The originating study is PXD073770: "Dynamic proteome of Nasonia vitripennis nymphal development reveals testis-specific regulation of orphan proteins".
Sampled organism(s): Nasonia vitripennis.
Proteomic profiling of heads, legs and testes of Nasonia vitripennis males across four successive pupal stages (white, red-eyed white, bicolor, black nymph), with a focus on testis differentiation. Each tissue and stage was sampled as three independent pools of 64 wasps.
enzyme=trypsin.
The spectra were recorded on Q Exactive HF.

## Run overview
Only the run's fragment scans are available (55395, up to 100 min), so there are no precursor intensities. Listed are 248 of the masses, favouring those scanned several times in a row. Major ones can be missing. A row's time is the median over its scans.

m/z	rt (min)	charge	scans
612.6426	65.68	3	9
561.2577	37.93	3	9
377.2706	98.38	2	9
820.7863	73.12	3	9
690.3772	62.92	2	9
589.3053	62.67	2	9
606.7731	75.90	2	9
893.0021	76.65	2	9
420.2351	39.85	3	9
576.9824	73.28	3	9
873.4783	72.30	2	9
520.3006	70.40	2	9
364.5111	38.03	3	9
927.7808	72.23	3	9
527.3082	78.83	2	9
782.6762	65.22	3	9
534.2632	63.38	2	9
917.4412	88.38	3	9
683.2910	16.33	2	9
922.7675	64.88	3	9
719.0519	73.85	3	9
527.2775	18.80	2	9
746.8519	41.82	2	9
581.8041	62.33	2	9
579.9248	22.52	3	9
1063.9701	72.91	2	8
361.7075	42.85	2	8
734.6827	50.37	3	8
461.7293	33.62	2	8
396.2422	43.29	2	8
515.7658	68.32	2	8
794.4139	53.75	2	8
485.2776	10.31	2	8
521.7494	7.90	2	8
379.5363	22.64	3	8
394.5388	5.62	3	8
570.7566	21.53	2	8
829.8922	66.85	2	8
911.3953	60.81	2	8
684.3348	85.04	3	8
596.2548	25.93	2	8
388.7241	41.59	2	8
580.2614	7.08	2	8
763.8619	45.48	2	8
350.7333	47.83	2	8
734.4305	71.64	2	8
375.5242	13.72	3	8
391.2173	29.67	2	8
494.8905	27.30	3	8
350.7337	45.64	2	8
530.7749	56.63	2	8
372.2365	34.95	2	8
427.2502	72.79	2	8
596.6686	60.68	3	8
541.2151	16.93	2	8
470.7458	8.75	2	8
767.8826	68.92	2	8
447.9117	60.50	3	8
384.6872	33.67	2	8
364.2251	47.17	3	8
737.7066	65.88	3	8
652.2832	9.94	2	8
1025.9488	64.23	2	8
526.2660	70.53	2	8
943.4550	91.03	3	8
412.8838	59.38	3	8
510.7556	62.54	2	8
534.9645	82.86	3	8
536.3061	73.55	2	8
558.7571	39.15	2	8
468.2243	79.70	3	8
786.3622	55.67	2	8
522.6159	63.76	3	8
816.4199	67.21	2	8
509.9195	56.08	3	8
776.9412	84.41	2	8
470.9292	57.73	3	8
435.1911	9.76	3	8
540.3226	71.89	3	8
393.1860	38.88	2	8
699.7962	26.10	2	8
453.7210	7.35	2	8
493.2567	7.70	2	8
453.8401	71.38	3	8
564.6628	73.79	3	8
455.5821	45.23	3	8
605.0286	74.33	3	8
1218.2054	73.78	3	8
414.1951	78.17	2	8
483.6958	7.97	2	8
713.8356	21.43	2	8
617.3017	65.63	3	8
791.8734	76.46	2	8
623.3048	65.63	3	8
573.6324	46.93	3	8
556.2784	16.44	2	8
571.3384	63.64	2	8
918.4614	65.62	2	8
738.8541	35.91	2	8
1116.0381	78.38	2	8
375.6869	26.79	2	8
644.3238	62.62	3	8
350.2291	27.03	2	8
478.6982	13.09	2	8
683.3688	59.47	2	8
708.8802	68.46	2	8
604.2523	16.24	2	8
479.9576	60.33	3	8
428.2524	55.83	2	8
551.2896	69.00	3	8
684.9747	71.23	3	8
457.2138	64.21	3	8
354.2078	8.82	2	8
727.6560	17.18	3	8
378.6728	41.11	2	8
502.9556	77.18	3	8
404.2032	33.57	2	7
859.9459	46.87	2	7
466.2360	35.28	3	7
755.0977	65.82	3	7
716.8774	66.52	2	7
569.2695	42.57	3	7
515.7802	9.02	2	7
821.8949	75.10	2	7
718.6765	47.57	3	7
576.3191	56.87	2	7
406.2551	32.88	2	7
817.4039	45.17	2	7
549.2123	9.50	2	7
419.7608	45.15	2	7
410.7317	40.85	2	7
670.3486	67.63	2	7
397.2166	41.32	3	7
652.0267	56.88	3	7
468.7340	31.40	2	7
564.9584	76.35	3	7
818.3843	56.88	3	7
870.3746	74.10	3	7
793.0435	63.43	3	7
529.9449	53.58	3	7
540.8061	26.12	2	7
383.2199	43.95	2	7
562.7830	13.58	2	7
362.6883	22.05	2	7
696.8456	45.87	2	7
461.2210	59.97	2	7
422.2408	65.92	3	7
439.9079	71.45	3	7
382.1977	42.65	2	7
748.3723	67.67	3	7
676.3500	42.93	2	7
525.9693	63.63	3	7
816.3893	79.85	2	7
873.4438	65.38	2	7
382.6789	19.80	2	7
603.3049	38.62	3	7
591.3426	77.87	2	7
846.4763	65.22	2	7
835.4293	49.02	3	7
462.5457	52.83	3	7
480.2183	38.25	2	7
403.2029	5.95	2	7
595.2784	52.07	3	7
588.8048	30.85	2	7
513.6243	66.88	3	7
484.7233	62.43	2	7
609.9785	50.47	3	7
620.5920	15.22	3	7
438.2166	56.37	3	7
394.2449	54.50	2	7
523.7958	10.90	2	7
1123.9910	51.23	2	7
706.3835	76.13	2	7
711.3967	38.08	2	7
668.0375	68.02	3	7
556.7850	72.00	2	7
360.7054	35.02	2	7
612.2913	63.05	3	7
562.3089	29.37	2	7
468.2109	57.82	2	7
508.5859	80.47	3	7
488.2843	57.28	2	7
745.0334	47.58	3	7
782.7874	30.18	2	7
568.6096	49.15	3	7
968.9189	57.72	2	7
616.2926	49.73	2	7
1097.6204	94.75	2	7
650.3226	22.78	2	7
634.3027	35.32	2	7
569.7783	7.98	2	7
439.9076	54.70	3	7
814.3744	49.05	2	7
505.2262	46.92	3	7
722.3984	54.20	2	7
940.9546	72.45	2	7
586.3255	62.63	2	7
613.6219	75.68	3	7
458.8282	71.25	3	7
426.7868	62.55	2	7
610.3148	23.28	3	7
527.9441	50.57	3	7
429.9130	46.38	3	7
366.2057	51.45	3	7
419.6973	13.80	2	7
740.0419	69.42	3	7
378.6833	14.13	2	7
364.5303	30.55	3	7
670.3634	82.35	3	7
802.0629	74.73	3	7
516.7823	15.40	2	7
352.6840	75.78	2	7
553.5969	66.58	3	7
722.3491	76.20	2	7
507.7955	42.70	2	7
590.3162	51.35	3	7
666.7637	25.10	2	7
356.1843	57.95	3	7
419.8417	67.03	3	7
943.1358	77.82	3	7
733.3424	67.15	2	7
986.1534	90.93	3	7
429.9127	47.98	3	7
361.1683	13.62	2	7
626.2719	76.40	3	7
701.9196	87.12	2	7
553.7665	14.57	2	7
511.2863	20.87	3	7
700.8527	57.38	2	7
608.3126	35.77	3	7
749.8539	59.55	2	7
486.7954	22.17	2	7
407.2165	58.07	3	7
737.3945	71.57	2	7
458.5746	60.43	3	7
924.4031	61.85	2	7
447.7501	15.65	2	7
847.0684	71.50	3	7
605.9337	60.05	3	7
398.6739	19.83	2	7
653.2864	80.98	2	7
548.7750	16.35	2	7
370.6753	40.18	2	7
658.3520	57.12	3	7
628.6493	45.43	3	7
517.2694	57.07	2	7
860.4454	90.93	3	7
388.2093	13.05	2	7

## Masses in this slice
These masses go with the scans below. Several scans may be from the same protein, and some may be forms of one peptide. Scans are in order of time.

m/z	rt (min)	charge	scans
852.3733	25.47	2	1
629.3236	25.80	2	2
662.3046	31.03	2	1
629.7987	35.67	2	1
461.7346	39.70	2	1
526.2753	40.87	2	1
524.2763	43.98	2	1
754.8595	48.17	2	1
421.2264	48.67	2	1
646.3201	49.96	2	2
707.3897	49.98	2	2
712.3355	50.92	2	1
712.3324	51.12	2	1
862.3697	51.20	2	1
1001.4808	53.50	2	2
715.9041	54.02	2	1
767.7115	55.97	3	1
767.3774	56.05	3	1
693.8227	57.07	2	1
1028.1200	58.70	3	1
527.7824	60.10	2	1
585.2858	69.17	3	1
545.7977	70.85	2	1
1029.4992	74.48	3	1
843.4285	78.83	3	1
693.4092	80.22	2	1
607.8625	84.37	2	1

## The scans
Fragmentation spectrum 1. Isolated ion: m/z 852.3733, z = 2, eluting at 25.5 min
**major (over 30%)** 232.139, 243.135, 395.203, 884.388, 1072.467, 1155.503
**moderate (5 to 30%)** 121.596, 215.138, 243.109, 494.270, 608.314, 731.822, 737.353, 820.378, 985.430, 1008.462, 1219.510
Suggested sequence: IENQM[Oxidation]STM[Oxidation]ENVYGR
Match probability: 0.99
From: Dynein regulatory complex protein 1 (A0A7M7PZB5)
Matched peaks:
a2	215.14
y2	232.14
int NQ	243.11
b2	243.14
y3	395.20
y4	494.27
y5	608.31
y6	737.35
y7	884.39
y8	985.43
y9	1072.47
y10-CH4SO	1155.50
y10	1219.51

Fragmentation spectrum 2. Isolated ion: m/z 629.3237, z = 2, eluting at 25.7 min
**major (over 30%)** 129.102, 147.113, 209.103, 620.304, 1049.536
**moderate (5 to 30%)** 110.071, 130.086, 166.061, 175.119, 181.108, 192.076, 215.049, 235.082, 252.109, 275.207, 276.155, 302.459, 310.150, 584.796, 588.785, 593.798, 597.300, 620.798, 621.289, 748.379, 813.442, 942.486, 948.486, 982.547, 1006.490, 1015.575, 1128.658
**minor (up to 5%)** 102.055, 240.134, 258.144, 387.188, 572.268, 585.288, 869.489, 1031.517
Suggested sequence: AHTSITELEEK
Match probability: 0.90
From: Dynein regulatory complex protein 1 (A0A7M7PZB5)
Matched peaks:
imm E	102.06
imm H	110.07
y1-H2O	129.10
y1-NH3	130.09
y1	147.11
a2	181.11
b2	209.10
y2-H2O	258.14
y2	276.16
b3	310.15
y3-H2O	387.19
y10-H2O^2	584.80
y10-NH3^2	585.29
y10^2	593.80
y8	948.49
y9-H2O	1031.52
y9	1049.54

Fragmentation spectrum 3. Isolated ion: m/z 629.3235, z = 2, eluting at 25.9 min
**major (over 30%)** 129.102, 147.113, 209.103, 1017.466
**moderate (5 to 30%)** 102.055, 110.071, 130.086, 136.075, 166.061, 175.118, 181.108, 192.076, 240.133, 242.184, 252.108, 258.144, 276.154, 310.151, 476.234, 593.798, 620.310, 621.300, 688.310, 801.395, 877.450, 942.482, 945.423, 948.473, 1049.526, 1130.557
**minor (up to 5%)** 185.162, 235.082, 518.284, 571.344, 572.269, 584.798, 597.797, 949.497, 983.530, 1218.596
Same precursor as scan 2 and at about the same time. Recurring here: that scan's b2, b3, y1, y2, y8, y9 and y10^2.
Suggested sequence: AHTSITELEEK
Match probability: 0.90
From: Dynein regulatory complex protein 1 (A0A7M7PZB5)
Matched peaks:
imm E	102.06
imm H	110.07
y1-H2O	129.10
y1-NH3	130.09
y1	147.11
a2	181.11
b2	209.10
y2-H2O	258.14
y2	276.15
b3	310.15
y4	518.28
y10-H2O^2	584.80
y10^2	593.80
prec-H2O^2	620.31
y8	948.47
y9	1049.53

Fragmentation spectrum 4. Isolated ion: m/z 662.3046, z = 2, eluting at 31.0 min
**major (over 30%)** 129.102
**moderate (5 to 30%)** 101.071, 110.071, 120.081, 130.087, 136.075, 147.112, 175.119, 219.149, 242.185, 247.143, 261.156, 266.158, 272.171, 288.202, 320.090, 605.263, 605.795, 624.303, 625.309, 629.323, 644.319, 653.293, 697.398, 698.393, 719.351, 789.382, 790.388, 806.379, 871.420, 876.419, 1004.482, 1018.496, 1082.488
Suggested sequence: no peptide assigned

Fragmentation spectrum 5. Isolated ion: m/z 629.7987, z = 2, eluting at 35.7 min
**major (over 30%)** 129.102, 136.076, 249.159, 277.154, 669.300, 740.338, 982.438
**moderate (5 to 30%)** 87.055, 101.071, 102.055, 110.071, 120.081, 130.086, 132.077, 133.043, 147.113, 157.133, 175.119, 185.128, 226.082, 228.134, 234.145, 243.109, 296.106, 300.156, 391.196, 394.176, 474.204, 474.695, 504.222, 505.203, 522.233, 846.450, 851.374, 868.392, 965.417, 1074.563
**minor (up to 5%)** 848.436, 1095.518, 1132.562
Suggested sequence: YLNQAFQC[Carbamidomethyl]SK
Match probability: 0.99
From: Alcohol dehydrogenase (A0A7M7R3Y9)
Matched peaks:
imm N	87.06
imm Q	101.07
imm F	120.08
y1-H2O	129.10
y1-NH3	130.09
imm C(cam)	133.04
imm Y	136.08
y1	147.11
int LN	228.13
y2	234.15
int NQ	243.11
a2	249.16
b2	277.15
b3	391.20
y3	394.18
y4-H2O	504.22
y4-NH3	505.20
y4	522.23
y5	669.30
y6	740.34
y7-NH3	851.37
y7	868.39
y8-NH3	965.42
y8	982.44
y9	1095.52

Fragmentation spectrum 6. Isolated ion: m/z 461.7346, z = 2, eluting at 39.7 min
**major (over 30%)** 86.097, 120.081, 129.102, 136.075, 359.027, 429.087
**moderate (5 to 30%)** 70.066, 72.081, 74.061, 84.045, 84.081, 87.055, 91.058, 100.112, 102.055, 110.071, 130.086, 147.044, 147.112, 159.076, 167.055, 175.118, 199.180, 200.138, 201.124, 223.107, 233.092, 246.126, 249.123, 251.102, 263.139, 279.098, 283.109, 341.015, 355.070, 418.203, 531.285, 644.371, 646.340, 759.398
Suggested sequence: YDLINER
Match probability: 0.99
From: Dynein regulatory complex protein 1 (A0A7M7PZB5)
Matched peaks:
imm E-H2O	84.05
imm L/I	86.10
imm N	87.06
imm E	102.06
imm Y	136.08
y1	175.12
a2	251.10
b2	279.10
y3	418.20
y4	531.29
y5	644.37
y6	759.40

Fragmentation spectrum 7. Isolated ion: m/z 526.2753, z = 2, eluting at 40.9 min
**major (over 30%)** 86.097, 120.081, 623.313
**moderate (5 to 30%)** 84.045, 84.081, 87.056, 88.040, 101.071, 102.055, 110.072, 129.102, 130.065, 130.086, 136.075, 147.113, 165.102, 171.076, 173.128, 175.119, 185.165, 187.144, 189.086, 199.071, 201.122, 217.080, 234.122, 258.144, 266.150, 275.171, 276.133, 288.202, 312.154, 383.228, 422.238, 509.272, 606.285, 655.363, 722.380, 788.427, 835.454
Suggested sequence: ESLVNSFQK
Match probability: 0.99
From: Dynein regulatory complex protein 1 (A0A7M7PZB5)
Matched peaks:
imm E-H2O	84.05
imm K-NH3	84.08
imm L/I	86.10
imm N	87.06
imm Q	101.07
a1	102.06
imm F	120.08
y1-H2O	129.10
y1-NH3	130.09
y1	147.11
int SL-CO	173.13
a2	189.09
b2-H2O	199.07
int SL	201.12
b2	217.08
y2-NH3	258.14
y2	275.17
int FQ	276.13
b3-H2O	312.15
y3	422.24
y4	509.27
y5-NH3	606.29
y5	623.31
y6	722.38
y7	835.45

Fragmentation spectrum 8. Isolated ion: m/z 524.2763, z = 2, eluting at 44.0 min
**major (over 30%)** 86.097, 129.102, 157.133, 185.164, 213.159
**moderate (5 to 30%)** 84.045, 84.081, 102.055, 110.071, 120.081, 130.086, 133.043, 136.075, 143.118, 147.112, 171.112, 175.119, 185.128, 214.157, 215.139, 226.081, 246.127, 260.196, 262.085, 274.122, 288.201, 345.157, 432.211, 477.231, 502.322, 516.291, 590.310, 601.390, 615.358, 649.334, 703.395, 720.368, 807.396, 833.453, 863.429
Suggested sequence: ALC[Carbamidomethyl]LLNSEK
Match probability: 0.90
From: Dynein regulatory complex protein 1 (A0A7M7PZB5)
Matched peaks:
imm E-H2O	84.05
imm K-NH3	84.08
imm L/I	86.10
imm E	102.06
y1-H2O	129.10
y1-NH3	130.09
imm C(cam)	133.04
y1	147.11
a2	157.13
b2	185.13
int LC[Carbamidomethyl]-CO	246.13
int LC[Carbamidomethyl]	274.12
b3	345.16
y7^2	432.21
y4	477.23
y5	590.31
y6	703.40
y7	863.43

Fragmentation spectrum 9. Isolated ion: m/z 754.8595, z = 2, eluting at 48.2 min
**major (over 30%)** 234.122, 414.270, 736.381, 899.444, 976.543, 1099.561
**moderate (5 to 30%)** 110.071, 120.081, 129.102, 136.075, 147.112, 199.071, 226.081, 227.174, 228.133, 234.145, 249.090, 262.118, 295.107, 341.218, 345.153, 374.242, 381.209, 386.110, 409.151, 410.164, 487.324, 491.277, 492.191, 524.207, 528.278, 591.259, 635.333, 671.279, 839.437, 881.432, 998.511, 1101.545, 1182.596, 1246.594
Suggested sequence: ENC[Carbamidomethyl]EPQTYGIGLK
Match probability: 0.85
From: Electron transfer flavoprotein-ubiquinone oxidoreductase (100119918, A0A7M7G514)
Matched peaks:
y1-H2O	129.10
imm Y	136.08
y1	147.11
b2-H2O	226.08
b3-H2O	386.11
y5	487.32
y9	976.54

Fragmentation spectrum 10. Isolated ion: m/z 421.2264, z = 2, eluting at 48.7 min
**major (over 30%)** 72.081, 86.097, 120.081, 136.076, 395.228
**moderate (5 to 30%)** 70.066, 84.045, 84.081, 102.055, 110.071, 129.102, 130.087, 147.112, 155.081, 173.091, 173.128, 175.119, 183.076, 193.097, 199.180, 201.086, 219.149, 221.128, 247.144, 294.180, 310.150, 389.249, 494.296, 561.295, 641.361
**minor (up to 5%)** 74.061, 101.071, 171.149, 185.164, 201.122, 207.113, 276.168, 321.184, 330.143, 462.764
Suggested sequence: EAFVTFK
Match probability: 0.99
From: MYND-type domain-containing protein (A0A7M7Q448)
Matched peaks:
imm V	72.08
imm T	74.06
imm E-H2O	84.05
imm K-NH3	84.08
a1	102.06
imm F	120.08
y1-H2O	129.10
y1-NH3	130.09
y1	147.11
a2	173.09
int VT-CO	173.13
b2-H2O	183.08
b2	201.09
int VT	201.12
int FV-CO	219.15
int FV	247.14
y2-H2O	276.17
y2	294.18
y5^2	321.18
b3-H2O	330.14
y3	395.23
y4	494.30
y5	641.36

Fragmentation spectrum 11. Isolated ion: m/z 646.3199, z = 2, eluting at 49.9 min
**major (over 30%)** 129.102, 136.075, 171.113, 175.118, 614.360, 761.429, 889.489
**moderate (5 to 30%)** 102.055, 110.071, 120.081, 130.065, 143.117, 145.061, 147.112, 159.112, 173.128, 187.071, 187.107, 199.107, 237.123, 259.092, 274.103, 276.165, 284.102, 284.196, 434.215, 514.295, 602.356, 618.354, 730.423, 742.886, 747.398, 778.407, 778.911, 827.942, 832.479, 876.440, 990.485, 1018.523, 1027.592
Suggested sequence: SGEEGAFPQLTR
Match probability: 0.99
From: Sperm-associated antigen 1 (100121827, A0A7M7G7E2)
Matched peaks:
imm E	102.06
imm F	120.08
b2	145.06
y1	175.12
int GE	187.07
int EE	259.09
b3	274.10
y2	276.17
y5	614.36
y6	761.43
y8	889.49
y9	1018.52

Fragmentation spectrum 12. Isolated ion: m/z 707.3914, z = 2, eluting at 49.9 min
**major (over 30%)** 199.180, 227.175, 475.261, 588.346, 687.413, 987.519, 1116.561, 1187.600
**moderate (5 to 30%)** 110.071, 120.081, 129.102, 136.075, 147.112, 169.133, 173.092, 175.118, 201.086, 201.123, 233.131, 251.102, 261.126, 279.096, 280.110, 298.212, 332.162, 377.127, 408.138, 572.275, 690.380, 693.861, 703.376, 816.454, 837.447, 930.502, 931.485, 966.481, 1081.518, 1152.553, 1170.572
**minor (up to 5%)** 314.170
Suggested sequence: LIAEGNEVISNVR
Match probability: 0.99
From: Dynein regulatory complex protein 1 (A0A7M7PZB5)
Matched peaks:
int AE-CO	173.09
y1	175.12
a2	199.18
int AE	201.09
int IS	201.12
b2	227.18
b3	298.21
int IAE	314.17
y4	475.26
y5	588.35
y6	687.41
y7	816.45
y8	930.50
y9	987.52
y10	1116.56
y11-NH3	1170.57
y11	1187.60

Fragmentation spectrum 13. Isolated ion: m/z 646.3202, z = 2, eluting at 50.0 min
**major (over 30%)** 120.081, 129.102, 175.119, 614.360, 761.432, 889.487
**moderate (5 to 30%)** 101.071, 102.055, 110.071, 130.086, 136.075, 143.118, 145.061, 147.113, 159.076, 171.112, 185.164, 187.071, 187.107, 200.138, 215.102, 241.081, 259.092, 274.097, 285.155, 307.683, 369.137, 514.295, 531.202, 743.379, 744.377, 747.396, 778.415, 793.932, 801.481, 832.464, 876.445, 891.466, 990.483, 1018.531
Same precursor as scan 11 and at about the same time. Recurring here: scan 11's b2, y1, y5, y6, y8 and y9.
Suggested sequence: SGEEGAFPQLTR
Match probability: 0.99
From: Sperm-associated antigen 1 (100121827, A0A7M7G7E2)
Matched peaks:
imm Q	101.07
imm E	102.06
imm F	120.08
b2	145.06
int GE-CO	159.08
y1	175.12
int GE	187.07
int EE-H2O	241.08
int EE	259.09
b6	531.20
y5	614.36
y6	761.43
y7	832.46
y8	889.49
y9	1018.53

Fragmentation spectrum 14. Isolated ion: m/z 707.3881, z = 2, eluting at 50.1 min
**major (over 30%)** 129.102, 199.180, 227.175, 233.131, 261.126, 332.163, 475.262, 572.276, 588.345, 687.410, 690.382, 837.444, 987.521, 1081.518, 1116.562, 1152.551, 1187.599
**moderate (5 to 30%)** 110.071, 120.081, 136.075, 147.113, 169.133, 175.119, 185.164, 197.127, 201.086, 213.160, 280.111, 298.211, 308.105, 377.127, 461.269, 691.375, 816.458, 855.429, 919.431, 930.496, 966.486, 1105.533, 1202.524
The same precursor as scan 12 and at about the same time. Shared peaks include that scan's y4, y5, y6, y7, y8, y9, y10 and y11.
Suggested sequence: LIAEGNEVISNVR
Match probability: 0.99
From: Dynein regulatory complex protein 1 (A0A7M7PZB5)
Matched peaks:
y1	175.12
int VI-CO	185.16
a2	199.18
int AE	201.09
int VI	213.16
b2	227.18
b3	298.21
y4	475.26
y5	588.35
y6	687.41
y7	816.46
y8	930.50
y9	987.52
y10	1116.56
y11	1187.60

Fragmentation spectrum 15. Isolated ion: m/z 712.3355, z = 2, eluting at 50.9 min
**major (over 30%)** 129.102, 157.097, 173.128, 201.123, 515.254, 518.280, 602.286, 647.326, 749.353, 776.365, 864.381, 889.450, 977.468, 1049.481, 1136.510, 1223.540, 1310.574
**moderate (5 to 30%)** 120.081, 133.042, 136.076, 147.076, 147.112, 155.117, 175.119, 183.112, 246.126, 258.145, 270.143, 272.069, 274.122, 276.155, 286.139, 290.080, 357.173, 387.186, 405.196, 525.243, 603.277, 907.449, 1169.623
Suggested sequence: LSSSC[Carbamidomethyl]LEELEEK
Match probability: 0.99
From: MYND-type domain-containing protein (A0A7M7Q448)
Matched peaks:
y1-H2O	129.10
imm C(cam)	133.04
y1	147.11
a2	173.13
b2-H2O	183.11
b2	201.12
int C[Carbamidomethyl]L-CO	246.13
y2-H2O	258.15
b3-H2O	270.14
int C[Carbamidomethyl]L	274.12
y2	276.16
b4-H2O	357.17
y3-H2O	387.19
y3	405.20
y4	518.28
y8^2	525.24
y5	647.33
y6	776.37
y7	889.45
y8	1049.48
y9	1136.51
y10	1223.54
y11	1310.57
Looks chimeric with: GVEC[Carbamidomethyl]IDFSPNER (2+), giving b2 157.10, y1 175.12, b3 286.14, y4 515.25, y5 602.29, y6 749.35, y7 864.38, y8 977.47

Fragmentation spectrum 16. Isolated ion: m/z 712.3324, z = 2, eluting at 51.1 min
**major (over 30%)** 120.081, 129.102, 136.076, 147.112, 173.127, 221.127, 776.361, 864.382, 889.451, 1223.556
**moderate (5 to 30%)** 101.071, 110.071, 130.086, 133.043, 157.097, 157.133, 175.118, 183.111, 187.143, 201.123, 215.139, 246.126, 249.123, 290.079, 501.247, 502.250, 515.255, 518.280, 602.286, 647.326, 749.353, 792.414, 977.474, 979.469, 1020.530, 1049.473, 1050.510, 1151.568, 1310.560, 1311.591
Same precursor as scan 15 and at about the same time. Recurring here: scan 15's y1, y4, y5, y6, y7, y8, y10 and y11.
Suggested sequence: LSSSC[Carbamidomethyl]LEELEEK
Match probability: 0.99
From: MYND-type domain-containing protein (A0A7M7Q448)
Matched peaks:
y1-H2O	129.10
y1-NH3	130.09
imm C(cam)	133.04
y1	147.11
a2	173.13
b2-H2O	183.11
b2	201.12
y4-NH3	501.25
y4	518.28
y5	647.33
y6	776.36
y7	889.45
y8	1049.47
y10	1223.56
y11	1310.56
Looks chimeric with: GVEC[Carbamidomethyl]IDFSPNER (2+), giving b2 157.10, y1 175.12, y4 515.26, y5 602.29, y6 749.35, y7 864.38

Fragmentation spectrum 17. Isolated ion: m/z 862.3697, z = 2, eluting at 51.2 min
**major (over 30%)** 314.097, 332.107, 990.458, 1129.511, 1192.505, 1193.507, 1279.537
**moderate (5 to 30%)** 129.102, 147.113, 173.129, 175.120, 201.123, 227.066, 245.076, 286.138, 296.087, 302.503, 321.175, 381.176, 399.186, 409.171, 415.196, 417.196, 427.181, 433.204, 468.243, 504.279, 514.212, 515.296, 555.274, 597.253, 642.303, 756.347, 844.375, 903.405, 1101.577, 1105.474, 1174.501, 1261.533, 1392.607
Suggested sequence: EDSISSDSFNSSFSSK
Match probability: 0.99
From: Dynein regulatory complex protein 1 (A0A7M7PZB5)
Matched peaks:
y1-H2O	129.10
y1	147.11
int SI-CO	173.13
int SI	201.12
b2-H2O	227.07
b2	245.08
b3-H2O	314.10
y3	321.18
b3	332.11
int SSFS	409.17
b4-H2O	427.18
y4	468.24
b5-H2O	514.21
y5	555.27
y6	642.30
y7	756.35
y10	1105.47
y11-H2O	1174.50
y11	1192.51
y12-H2O	1261.53
y12	1279.54

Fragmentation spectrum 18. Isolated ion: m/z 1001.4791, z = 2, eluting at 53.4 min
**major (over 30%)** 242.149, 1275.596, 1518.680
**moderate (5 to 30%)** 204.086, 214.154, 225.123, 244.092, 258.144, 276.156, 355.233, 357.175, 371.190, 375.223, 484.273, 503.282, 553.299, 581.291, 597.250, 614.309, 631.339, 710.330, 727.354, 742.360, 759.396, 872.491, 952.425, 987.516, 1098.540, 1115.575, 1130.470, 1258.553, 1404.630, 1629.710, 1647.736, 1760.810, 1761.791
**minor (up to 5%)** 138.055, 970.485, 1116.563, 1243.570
Suggested sequence: IQLENEC[Carbamidomethyl]QDLQQQVEK
Match probability: 0.99
From: Dynein regulatory complex protein 1 (A0A7M7PZB5)
Matched peaks:
a2	214.15
b2-NH3	225.12
b2	242.15
int EN	244.09
y2-H2O	258.14
y2	276.16
b3	355.23
int LEN	357.18
int QLE	371.19
y3	375.22
b4	484.27
y4	503.28
b5-NH3	581.29
y5-NH3	614.31
y5	631.34
b6-NH3	710.33
b6	727.35
y6-NH3	742.36
y6	759.40
y7	872.49
y8-NH3	970.49
y8	987.52
y9-NH3	1098.54
y9	1115.58
b9	1130.47
b10	1243.57
y10-NH3	1258.55
y10	1275.60
y11	1404.63
y12	1518.68
y13-H2O	1629.71
y13	1647.74
y14	1760.81

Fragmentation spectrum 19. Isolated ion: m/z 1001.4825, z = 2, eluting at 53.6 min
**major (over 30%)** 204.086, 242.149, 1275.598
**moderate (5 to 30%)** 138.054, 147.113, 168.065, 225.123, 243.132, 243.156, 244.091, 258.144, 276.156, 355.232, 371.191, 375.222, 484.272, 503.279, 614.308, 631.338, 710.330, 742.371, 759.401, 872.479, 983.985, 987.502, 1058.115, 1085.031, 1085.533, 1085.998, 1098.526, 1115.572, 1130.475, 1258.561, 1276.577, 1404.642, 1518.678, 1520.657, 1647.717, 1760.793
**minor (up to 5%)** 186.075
The same precursor as scan 18 and at about the same time. The peaks in common include scan 18's y7, y8, y9, y10, y11, y12, y13 and y14.
Suggested sequence: IQLENEC[Carbamidomethyl]QDLQQQVEK
Match probability: 0.99
From: Dynein regulatory complex protein 1 (A0A7M7PZB5)
Matched peaks:
y1	147.11
b2-NH3	225.12
b2	242.15
int LE	243.13
int EN	244.09
y2-H2O	258.14
y2	276.16
b3	355.23
int QLE	371.19
y3	375.22
b4	484.27
y4	503.28
y5-NH3	614.31
y5	631.34
b6-NH3	710.33
y6-NH3	742.37
y6	759.40
y7	872.48
y8	987.50
y9-NH3	1098.53
y9	1115.57
b9	1130.48
y10-NH3	1258.56
y10	1275.60
y11	1404.64
y12	1518.68
y13	1647.72
y14	1760.79

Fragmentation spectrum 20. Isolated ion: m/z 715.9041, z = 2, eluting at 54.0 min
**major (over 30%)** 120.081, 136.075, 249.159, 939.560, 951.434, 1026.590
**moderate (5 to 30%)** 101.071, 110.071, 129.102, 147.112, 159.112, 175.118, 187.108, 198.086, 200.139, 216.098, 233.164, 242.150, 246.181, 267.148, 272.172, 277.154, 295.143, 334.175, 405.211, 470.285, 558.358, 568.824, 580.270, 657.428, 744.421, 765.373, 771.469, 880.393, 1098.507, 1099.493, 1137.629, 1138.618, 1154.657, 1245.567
Suggested sequence: YIQSPANVGAAIVK
Match probability: 0.99
From: Alcohol dehydrogenase (A0A7M7R3Y9)
Matched peaks:
imm Q	101.07
y1-H2O	129.10
imm Y	136.08
y1	147.11
int QS-H2O	198.09
int QS	216.10
int IQ	242.15
y2	246.18
a2	249.16
b2	277.15
b3	405.21
y10^2	470.29
y6	558.36
y12-H2O^2	568.82
y7	657.43
y8	771.47
y10	939.56
y11	1026.59
y12-NH3	1137.63
y12	1154.66
Looks chimeric with: SVFFADSESSTVR (2+), giving y1 175.12, b2 187.11, b3 334.18, y7 765.37, y8 880.39, y9 951.43, y10 1098.51, y11 1245.57

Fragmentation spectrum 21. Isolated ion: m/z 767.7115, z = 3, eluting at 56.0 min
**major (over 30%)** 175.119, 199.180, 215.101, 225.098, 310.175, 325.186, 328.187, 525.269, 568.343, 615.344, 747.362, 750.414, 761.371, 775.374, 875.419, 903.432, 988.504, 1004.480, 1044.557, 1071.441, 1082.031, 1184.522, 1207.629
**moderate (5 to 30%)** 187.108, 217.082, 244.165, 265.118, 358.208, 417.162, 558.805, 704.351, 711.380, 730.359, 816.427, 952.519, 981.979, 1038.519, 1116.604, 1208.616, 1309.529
Suggested sequence: HSLC[Carbamidomethyl]TEIDDLKLQNSELER via the M+1 peak
Match probability: 0.99
From: Dynein regulatory complex protein 1 (A0A7M7PZB5)
Matched peaks:
y1	175.12
int SE	217.08
b2	225.10
y9^2	558.81
y10^2	615.34
b12-H2O^2	704.35
y6	747.36
prec-H2O^3	761.37
y7	875.42
y16^2	981.98
y8	988.50
y17^2	1038.52
b9	1071.44
y18^2	1082.03
y9	1116.60
b10	1184.52

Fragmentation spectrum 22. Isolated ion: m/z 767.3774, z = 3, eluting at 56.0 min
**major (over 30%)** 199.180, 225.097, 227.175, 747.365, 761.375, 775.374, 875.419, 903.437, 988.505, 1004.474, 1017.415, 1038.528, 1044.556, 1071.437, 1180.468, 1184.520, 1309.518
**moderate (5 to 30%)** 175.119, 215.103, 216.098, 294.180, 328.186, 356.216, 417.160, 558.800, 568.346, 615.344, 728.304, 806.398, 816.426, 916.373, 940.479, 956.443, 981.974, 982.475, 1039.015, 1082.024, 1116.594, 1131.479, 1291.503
Suggested sequence: HSLC[Carbamidomethyl]TEIDDLKLQNSELER
Match probability: 0.99
From: Dynein regulatory complex protein 1 (A0A7M7PZB5)
Matched peaks:
y1	175.12
b2	225.10
y9^2	558.80
y10^2	615.34
b6	728.30
y6	747.37
prec-H2O^3	761.38
y7	875.42
y16^2	981.97
y16^2 iso1	982.48
y8	988.51
y17^2	1038.53
b9	1071.44
y18^2	1082.02
y9	1116.59
b10	1184.52
Looks chimeric with: IIEYTNDDYDFK (2+), giving b2 227.18, y2 294.18, b3 356.22, y8 1017.42, y9 1180.47, y10 1309.52

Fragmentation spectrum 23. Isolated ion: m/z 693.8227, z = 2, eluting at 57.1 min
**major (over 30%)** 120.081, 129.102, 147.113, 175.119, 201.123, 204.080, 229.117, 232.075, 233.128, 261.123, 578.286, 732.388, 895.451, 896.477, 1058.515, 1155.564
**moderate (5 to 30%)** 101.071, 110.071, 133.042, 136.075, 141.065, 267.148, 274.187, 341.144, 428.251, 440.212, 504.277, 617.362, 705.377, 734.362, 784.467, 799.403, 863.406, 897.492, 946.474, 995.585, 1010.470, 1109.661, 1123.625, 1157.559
Suggested sequence: C[Carbamidomethyl]APYYDITEVR
Match probability: 0.99
From: MYND-type domain-containing protein (A0A7M7Q448)
Matched peaks:
a1	133.04
imm Y	136.08
y1	175.12
int DI-CO	201.12
a2	204.08
int DI	229.12
b2	232.08
int PY-CO	233.13
int PY	261.12
y2	274.19
y4	504.28
y9^2	578.29
y5	617.36
y6	732.39
y7	895.45
y8	1058.52
y9	1155.56

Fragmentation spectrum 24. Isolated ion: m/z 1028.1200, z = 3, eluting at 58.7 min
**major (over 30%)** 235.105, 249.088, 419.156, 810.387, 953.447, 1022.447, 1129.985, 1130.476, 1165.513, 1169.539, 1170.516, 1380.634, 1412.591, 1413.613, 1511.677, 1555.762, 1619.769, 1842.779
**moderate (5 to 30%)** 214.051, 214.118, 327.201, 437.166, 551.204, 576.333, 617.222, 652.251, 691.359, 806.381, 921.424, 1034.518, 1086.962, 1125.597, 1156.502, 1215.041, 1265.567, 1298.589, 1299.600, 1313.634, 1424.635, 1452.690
Suggested sequence: FSSNDTVASESLSDEVNESEFDDEKATK via the M+2 peak
Match probability: 0.98
From: Dynein regulatory complex protein 1 (A0A7M7PZB5)
Matched peaks:
int VN	214.12
b2	235.11
b4-NH3	419.16
b5	551.20
y5	576.33
b6	652.25
y6	691.36
y7	806.38
y8	953.45
y20^2	1129.99
y21-H2O^2	1156.50
y21^2	1165.51
y10	1169.54
y22^2	1215.04
y23^2	1265.57
y11	1298.59
y11 iso1	1299.60
y12	1412.59
y13	1511.68
y16	1842.78

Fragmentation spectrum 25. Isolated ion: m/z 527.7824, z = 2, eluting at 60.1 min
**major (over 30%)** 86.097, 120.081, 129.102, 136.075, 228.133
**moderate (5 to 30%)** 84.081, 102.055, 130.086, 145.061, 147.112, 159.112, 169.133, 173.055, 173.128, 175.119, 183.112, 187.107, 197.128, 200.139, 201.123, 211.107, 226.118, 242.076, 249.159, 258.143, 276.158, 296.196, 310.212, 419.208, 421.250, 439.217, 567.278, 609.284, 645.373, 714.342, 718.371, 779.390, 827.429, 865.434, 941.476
Suggested sequence: LNIFQYEK
Match probability: 0.99
From: Dynein regulatory complex protein 1 (A0A7M7PZB5)
Matched peaks:
imm K-NH3	84.08
imm L/I	86.10
imm E	102.06
imm F	120.08
y1-H2O	129.10
y1-NH3	130.09
imm Y	136.08
y1	147.11
a2	200.14
b2-NH3	211.11
b2	228.13
y2-H2O	258.14
y2	276.16
y3	439.22
y4	567.28
y5	714.34
y6	827.43
y7	941.48

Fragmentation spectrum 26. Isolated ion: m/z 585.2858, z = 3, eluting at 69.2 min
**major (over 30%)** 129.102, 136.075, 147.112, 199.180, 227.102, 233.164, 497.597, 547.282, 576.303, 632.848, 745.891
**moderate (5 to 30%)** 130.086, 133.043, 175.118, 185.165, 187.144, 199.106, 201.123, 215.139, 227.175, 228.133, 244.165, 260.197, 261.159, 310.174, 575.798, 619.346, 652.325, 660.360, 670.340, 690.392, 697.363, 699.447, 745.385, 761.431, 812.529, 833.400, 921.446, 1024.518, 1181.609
Suggested sequence: KEDLPSYC[Carbamidomethyl]AAMDLIK
Match probability: 0.99
From: Dynein regulatory complex protein 1 (A0A7M7PZB5)
Matched peaks:
y1-H2O	129.10
y1-NH3	130.09
imm C(cam)	133.04
imm Y	136.08
y1	147.11
y3^2	187.14
y2	260.20
y5^2	310.17
y5	619.35
b6-H2O	652.33
b6	670.34
y6	690.39
y7	761.43
b7	833.40
y8	921.45

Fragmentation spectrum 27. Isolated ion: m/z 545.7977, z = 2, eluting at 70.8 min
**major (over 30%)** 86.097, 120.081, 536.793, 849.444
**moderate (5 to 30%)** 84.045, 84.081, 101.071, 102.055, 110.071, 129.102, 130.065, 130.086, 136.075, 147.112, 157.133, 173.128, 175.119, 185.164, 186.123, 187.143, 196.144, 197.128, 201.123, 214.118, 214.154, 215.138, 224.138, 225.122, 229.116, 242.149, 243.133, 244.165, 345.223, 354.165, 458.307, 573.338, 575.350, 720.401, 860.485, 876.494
Suggested sequence: QIEFDIGIR
Match probability: 0.99
From: MYND-type domain-containing protein (A0A7M7Q448)
Matched peaks:
imm E-H2O	84.05
imm L/I	86.10
a1	101.07
imm E	102.06
imm F	120.08
y1	175.12
int DI-CO	201.12
a2	214.15
int IE-CO	215.14
b2-H2O	224.14
b2-NH3	225.12
int DI	229.12
b2	242.15
int IE	243.13
y3	345.22
b3-NH3	354.17
y4	458.31
prec-H2O^2	536.79
y5	573.34
y6	720.40
y7	849.44

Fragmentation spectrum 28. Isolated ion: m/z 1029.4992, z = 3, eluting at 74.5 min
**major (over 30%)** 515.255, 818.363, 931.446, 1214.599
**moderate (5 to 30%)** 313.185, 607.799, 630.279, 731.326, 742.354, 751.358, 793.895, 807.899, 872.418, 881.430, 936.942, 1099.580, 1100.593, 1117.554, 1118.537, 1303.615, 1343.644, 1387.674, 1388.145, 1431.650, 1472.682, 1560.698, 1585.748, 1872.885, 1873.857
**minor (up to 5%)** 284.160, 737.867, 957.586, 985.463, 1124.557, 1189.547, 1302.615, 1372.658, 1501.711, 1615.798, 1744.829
Suggested sequence: [Acetyl]-AAKPENLDKDFTEIEEPSVLSTDPNER
Match probability: 0.99
From: Dynein regulatory complex protein 1 (A0A7M7PZB5)
Matched peaks:
int PSV	284.16
b3	313.19
y4	515.26
y11^2	607.80
y5	630.28
y6	731.33
b13-H2O^2	742.35
b13^2	751.36
b14^2	807.90
y7	818.36
b15^2	872.42
b8	881.43
y8	931.45
b16^2	936.94
b17^2	985.46
y10	1117.55
b10	1124.56
y11	1214.60
y12	1343.64
b12	1372.66
y24^2	1387.67
y13	1472.68
b13	1501.71
y14	1585.75
b16	1872.89

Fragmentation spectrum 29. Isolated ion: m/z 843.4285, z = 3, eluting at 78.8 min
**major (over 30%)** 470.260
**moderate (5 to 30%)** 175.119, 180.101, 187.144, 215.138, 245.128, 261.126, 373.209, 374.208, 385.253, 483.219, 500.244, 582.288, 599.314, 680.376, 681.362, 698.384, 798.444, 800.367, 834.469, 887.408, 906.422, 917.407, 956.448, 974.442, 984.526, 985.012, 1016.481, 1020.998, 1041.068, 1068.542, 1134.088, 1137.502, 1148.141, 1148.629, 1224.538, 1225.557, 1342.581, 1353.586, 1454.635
Suggested sequence: LM[Oxidation]LLNQQNVFEISSFREESVK via the M+1 peak
Match probability: 0.45
Runners-up: GDRGFTGEPGPPGPIGPVGAPGQTGPR (0.05); LM[Oxidation]LLNQQN[Deamidated]VFEISSFREESVK (0.05)
From: MYND-type domain-containing protein (A0A7M7Q448), if the peptide is right
Matched peaks, assuming the first:
b2	261.13
b3	374.21
y17^2	1021.00
y9	1068.54
y19^2	1134.09

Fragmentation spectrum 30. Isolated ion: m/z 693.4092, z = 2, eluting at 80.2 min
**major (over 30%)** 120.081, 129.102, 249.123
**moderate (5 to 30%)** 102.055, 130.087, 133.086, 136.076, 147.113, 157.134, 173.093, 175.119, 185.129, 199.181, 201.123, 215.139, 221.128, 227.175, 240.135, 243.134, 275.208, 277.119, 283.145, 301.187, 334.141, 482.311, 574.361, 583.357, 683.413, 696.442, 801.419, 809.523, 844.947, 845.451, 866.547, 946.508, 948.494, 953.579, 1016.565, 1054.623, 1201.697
Suggested sequence: AIFTSGILTPLPR
Match probability: 0.99
From: CRAL-TRIO domain-containing protein (100122607, A0A7M7QYR6)
Matched peaks:
imm F	120.08
a2	157.13
y1	175.12
b2	185.13
int IL-CO	199.18
int LT	215.14
int FT-CO	221.13
int IL	227.18
int FT	249.12
y4	482.31
y5	583.36
y6	696.44
y7	809.52
y8	866.55
y9	953.58
y10	1054.62
y11	1201.70

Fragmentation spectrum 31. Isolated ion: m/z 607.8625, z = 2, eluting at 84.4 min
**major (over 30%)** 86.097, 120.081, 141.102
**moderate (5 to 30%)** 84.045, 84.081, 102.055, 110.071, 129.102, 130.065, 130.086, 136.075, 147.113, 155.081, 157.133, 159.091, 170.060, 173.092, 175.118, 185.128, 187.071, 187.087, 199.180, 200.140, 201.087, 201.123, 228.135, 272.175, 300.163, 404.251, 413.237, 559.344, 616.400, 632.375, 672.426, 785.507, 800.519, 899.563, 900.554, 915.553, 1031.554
Suggested sequence: LWDAILVGLSK
Match probability: 0.98
From: Dynein regulatory complex protein 1 (A0A7M7PZB5)
Matched peaks:
imm K-NH3	84.08
imm L/I	86.10
y1-H2O	129.10
y1-NH3	130.09
y1	147.11
imm W	159.09
a2	272.18
y4	404.25
int DAIL	413.24
y6	616.40
y8	800.52
y9	915.55

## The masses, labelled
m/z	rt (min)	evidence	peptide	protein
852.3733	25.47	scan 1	IENQM[Oxidation]STM[Oxidation]ENVYGR	Dynein regulatory complex protein 1 (A0A7M7PZB5)
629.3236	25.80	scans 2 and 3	AHTSITELEEK	Dynein regulatory complex protein 1 (A0A7M7PZB5)
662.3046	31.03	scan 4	unassigned	-
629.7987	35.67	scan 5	YLNQAFQC[Carbamidomethyl]SK	Alcohol dehydrogenase (A0A7M7R3Y9)
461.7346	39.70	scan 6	YDLINER	Dynein regulatory complex protein 1 (A0A7M7PZB5)
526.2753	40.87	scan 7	ESLVNSFQK	Dynein regulatory complex protein 1 (A0A7M7PZB5)
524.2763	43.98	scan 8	ALC[Carbamidomethyl]LLNSEK	Dynein regulatory complex protein 1 (A0A7M7PZB5)
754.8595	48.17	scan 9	ENC[Carbamidomethyl]EPQTYGIGLK	Electron transfer flavoprotein-ubiquinone oxidoreductase (A0A7M7G514)
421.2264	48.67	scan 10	EAFVTFK	MYND-type domain-containing protein (A0A7M7Q448)
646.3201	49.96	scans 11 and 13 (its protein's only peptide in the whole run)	SGEEGAFPQLTR	Sperm-associated antigen 1 (A0A7M7G7E2) (rests on one peptide)
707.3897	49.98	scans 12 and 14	LIAEGNEVISNVR	Dynein regulatory complex protein 1 (A0A7M7PZB5)
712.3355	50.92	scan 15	LSSSC[Carbamidomethyl]LEELEEK	MYND-type domain-containing protein (A0A7M7Q448)
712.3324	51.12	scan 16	LSSSC[Carbamidomethyl]LEELEEK	MYND-type domain-containing protein (A0A7M7Q448)
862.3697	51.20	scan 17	EDSISSDSFNSSFSSK	Dynein regulatory complex protein 1 (A0A7M7PZB5)
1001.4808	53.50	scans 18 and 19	IQLENEC[Carbamidomethyl]QDLQQQVEK	Dynein regulatory complex protein 1 (A0A7M7PZB5)
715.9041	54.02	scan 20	YIQSPANVGAAIVK	Alcohol dehydrogenase (A0A7M7R3Y9)
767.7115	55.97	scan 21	HSLC[Carbamidomethyl]TEIDDLKLQNSELER via the M+1 peak	Dynein regulatory complex protein 1 (A0A7M7PZB5)
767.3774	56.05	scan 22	HSLC[Carbamidomethyl]TEIDDLKLQNSELER	Dynein regulatory complex protein 1 (A0A7M7PZB5)
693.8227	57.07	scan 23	C[Carbamidomethyl]APYYDITEVR	MYND-type domain-containing protein (A0A7M7Q448)
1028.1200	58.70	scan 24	FSSNDTVASESLSDEVNESEFDDEKATK via the M+2 peak	Dynein regulatory complex protein 1 (A0A7M7PZB5)
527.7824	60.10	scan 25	LNIFQYEK	Dynein regulatory complex protein 1 (A0A7M7PZB5)
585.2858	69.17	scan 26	KEDLPSYC[Carbamidomethyl]AAMDLIK	Dynein regulatory complex protein 1 (A0A7M7PZB5)
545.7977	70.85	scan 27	QIEFDIGIR	MYND-type domain-containing protein (A0A7M7Q448)
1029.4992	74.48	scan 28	[Acetyl]-AAKPENLDKDFTEIEEPSVLSTDPNER	Dynein regulatory complex protein 1 (A0A7M7PZB5)
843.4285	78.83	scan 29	LM[Oxidation]LLNQQNVFEISSFREESVK via the M+1 peak (only a guess)	MYND-type domain-containing protein (A0A7M7Q448), if the peptide is right
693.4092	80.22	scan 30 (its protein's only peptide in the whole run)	AIFTSGILTPLPR	CRAL-TRIO domain-containing protein (A0A7M7QYR6) (rests on one peptide)
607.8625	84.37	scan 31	LWDAILVGLSK	Dynein regulatory complex protein 1 (A0A7M7PZB5)

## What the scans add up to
- Scans 1, 2, 3, 6, 7, 8, 12, 14, 17, 18, 19, 21, 22, 24, 25, 26, 28 and 31: 14 peptides of Dynein regulatory complex protein 1 (A0A7M7PZB5). These scans cover residues 2-28, 78-90, 126-132, 199-212, 226-234, 281-296, 299-307, 368-378, 434-448, 458-465, 551-566, 608-635, 715-725 and 734-752 of its 779 residues.
- Scans 5 and 20: 2 peptides of Alcohol dehydrogenase (A0A7M7R3Y9). These scans cover residues 208-231 of its 266 residues.
- Scans 10, 15, 16, 23 and 27: 4 peptides of MYND-type domain-containing protein (A0A7M7Q448). These scans cover residues 62-68, 161-172, 175-183 and 272-282 of its 440 residues. Scan 29 may belong here too.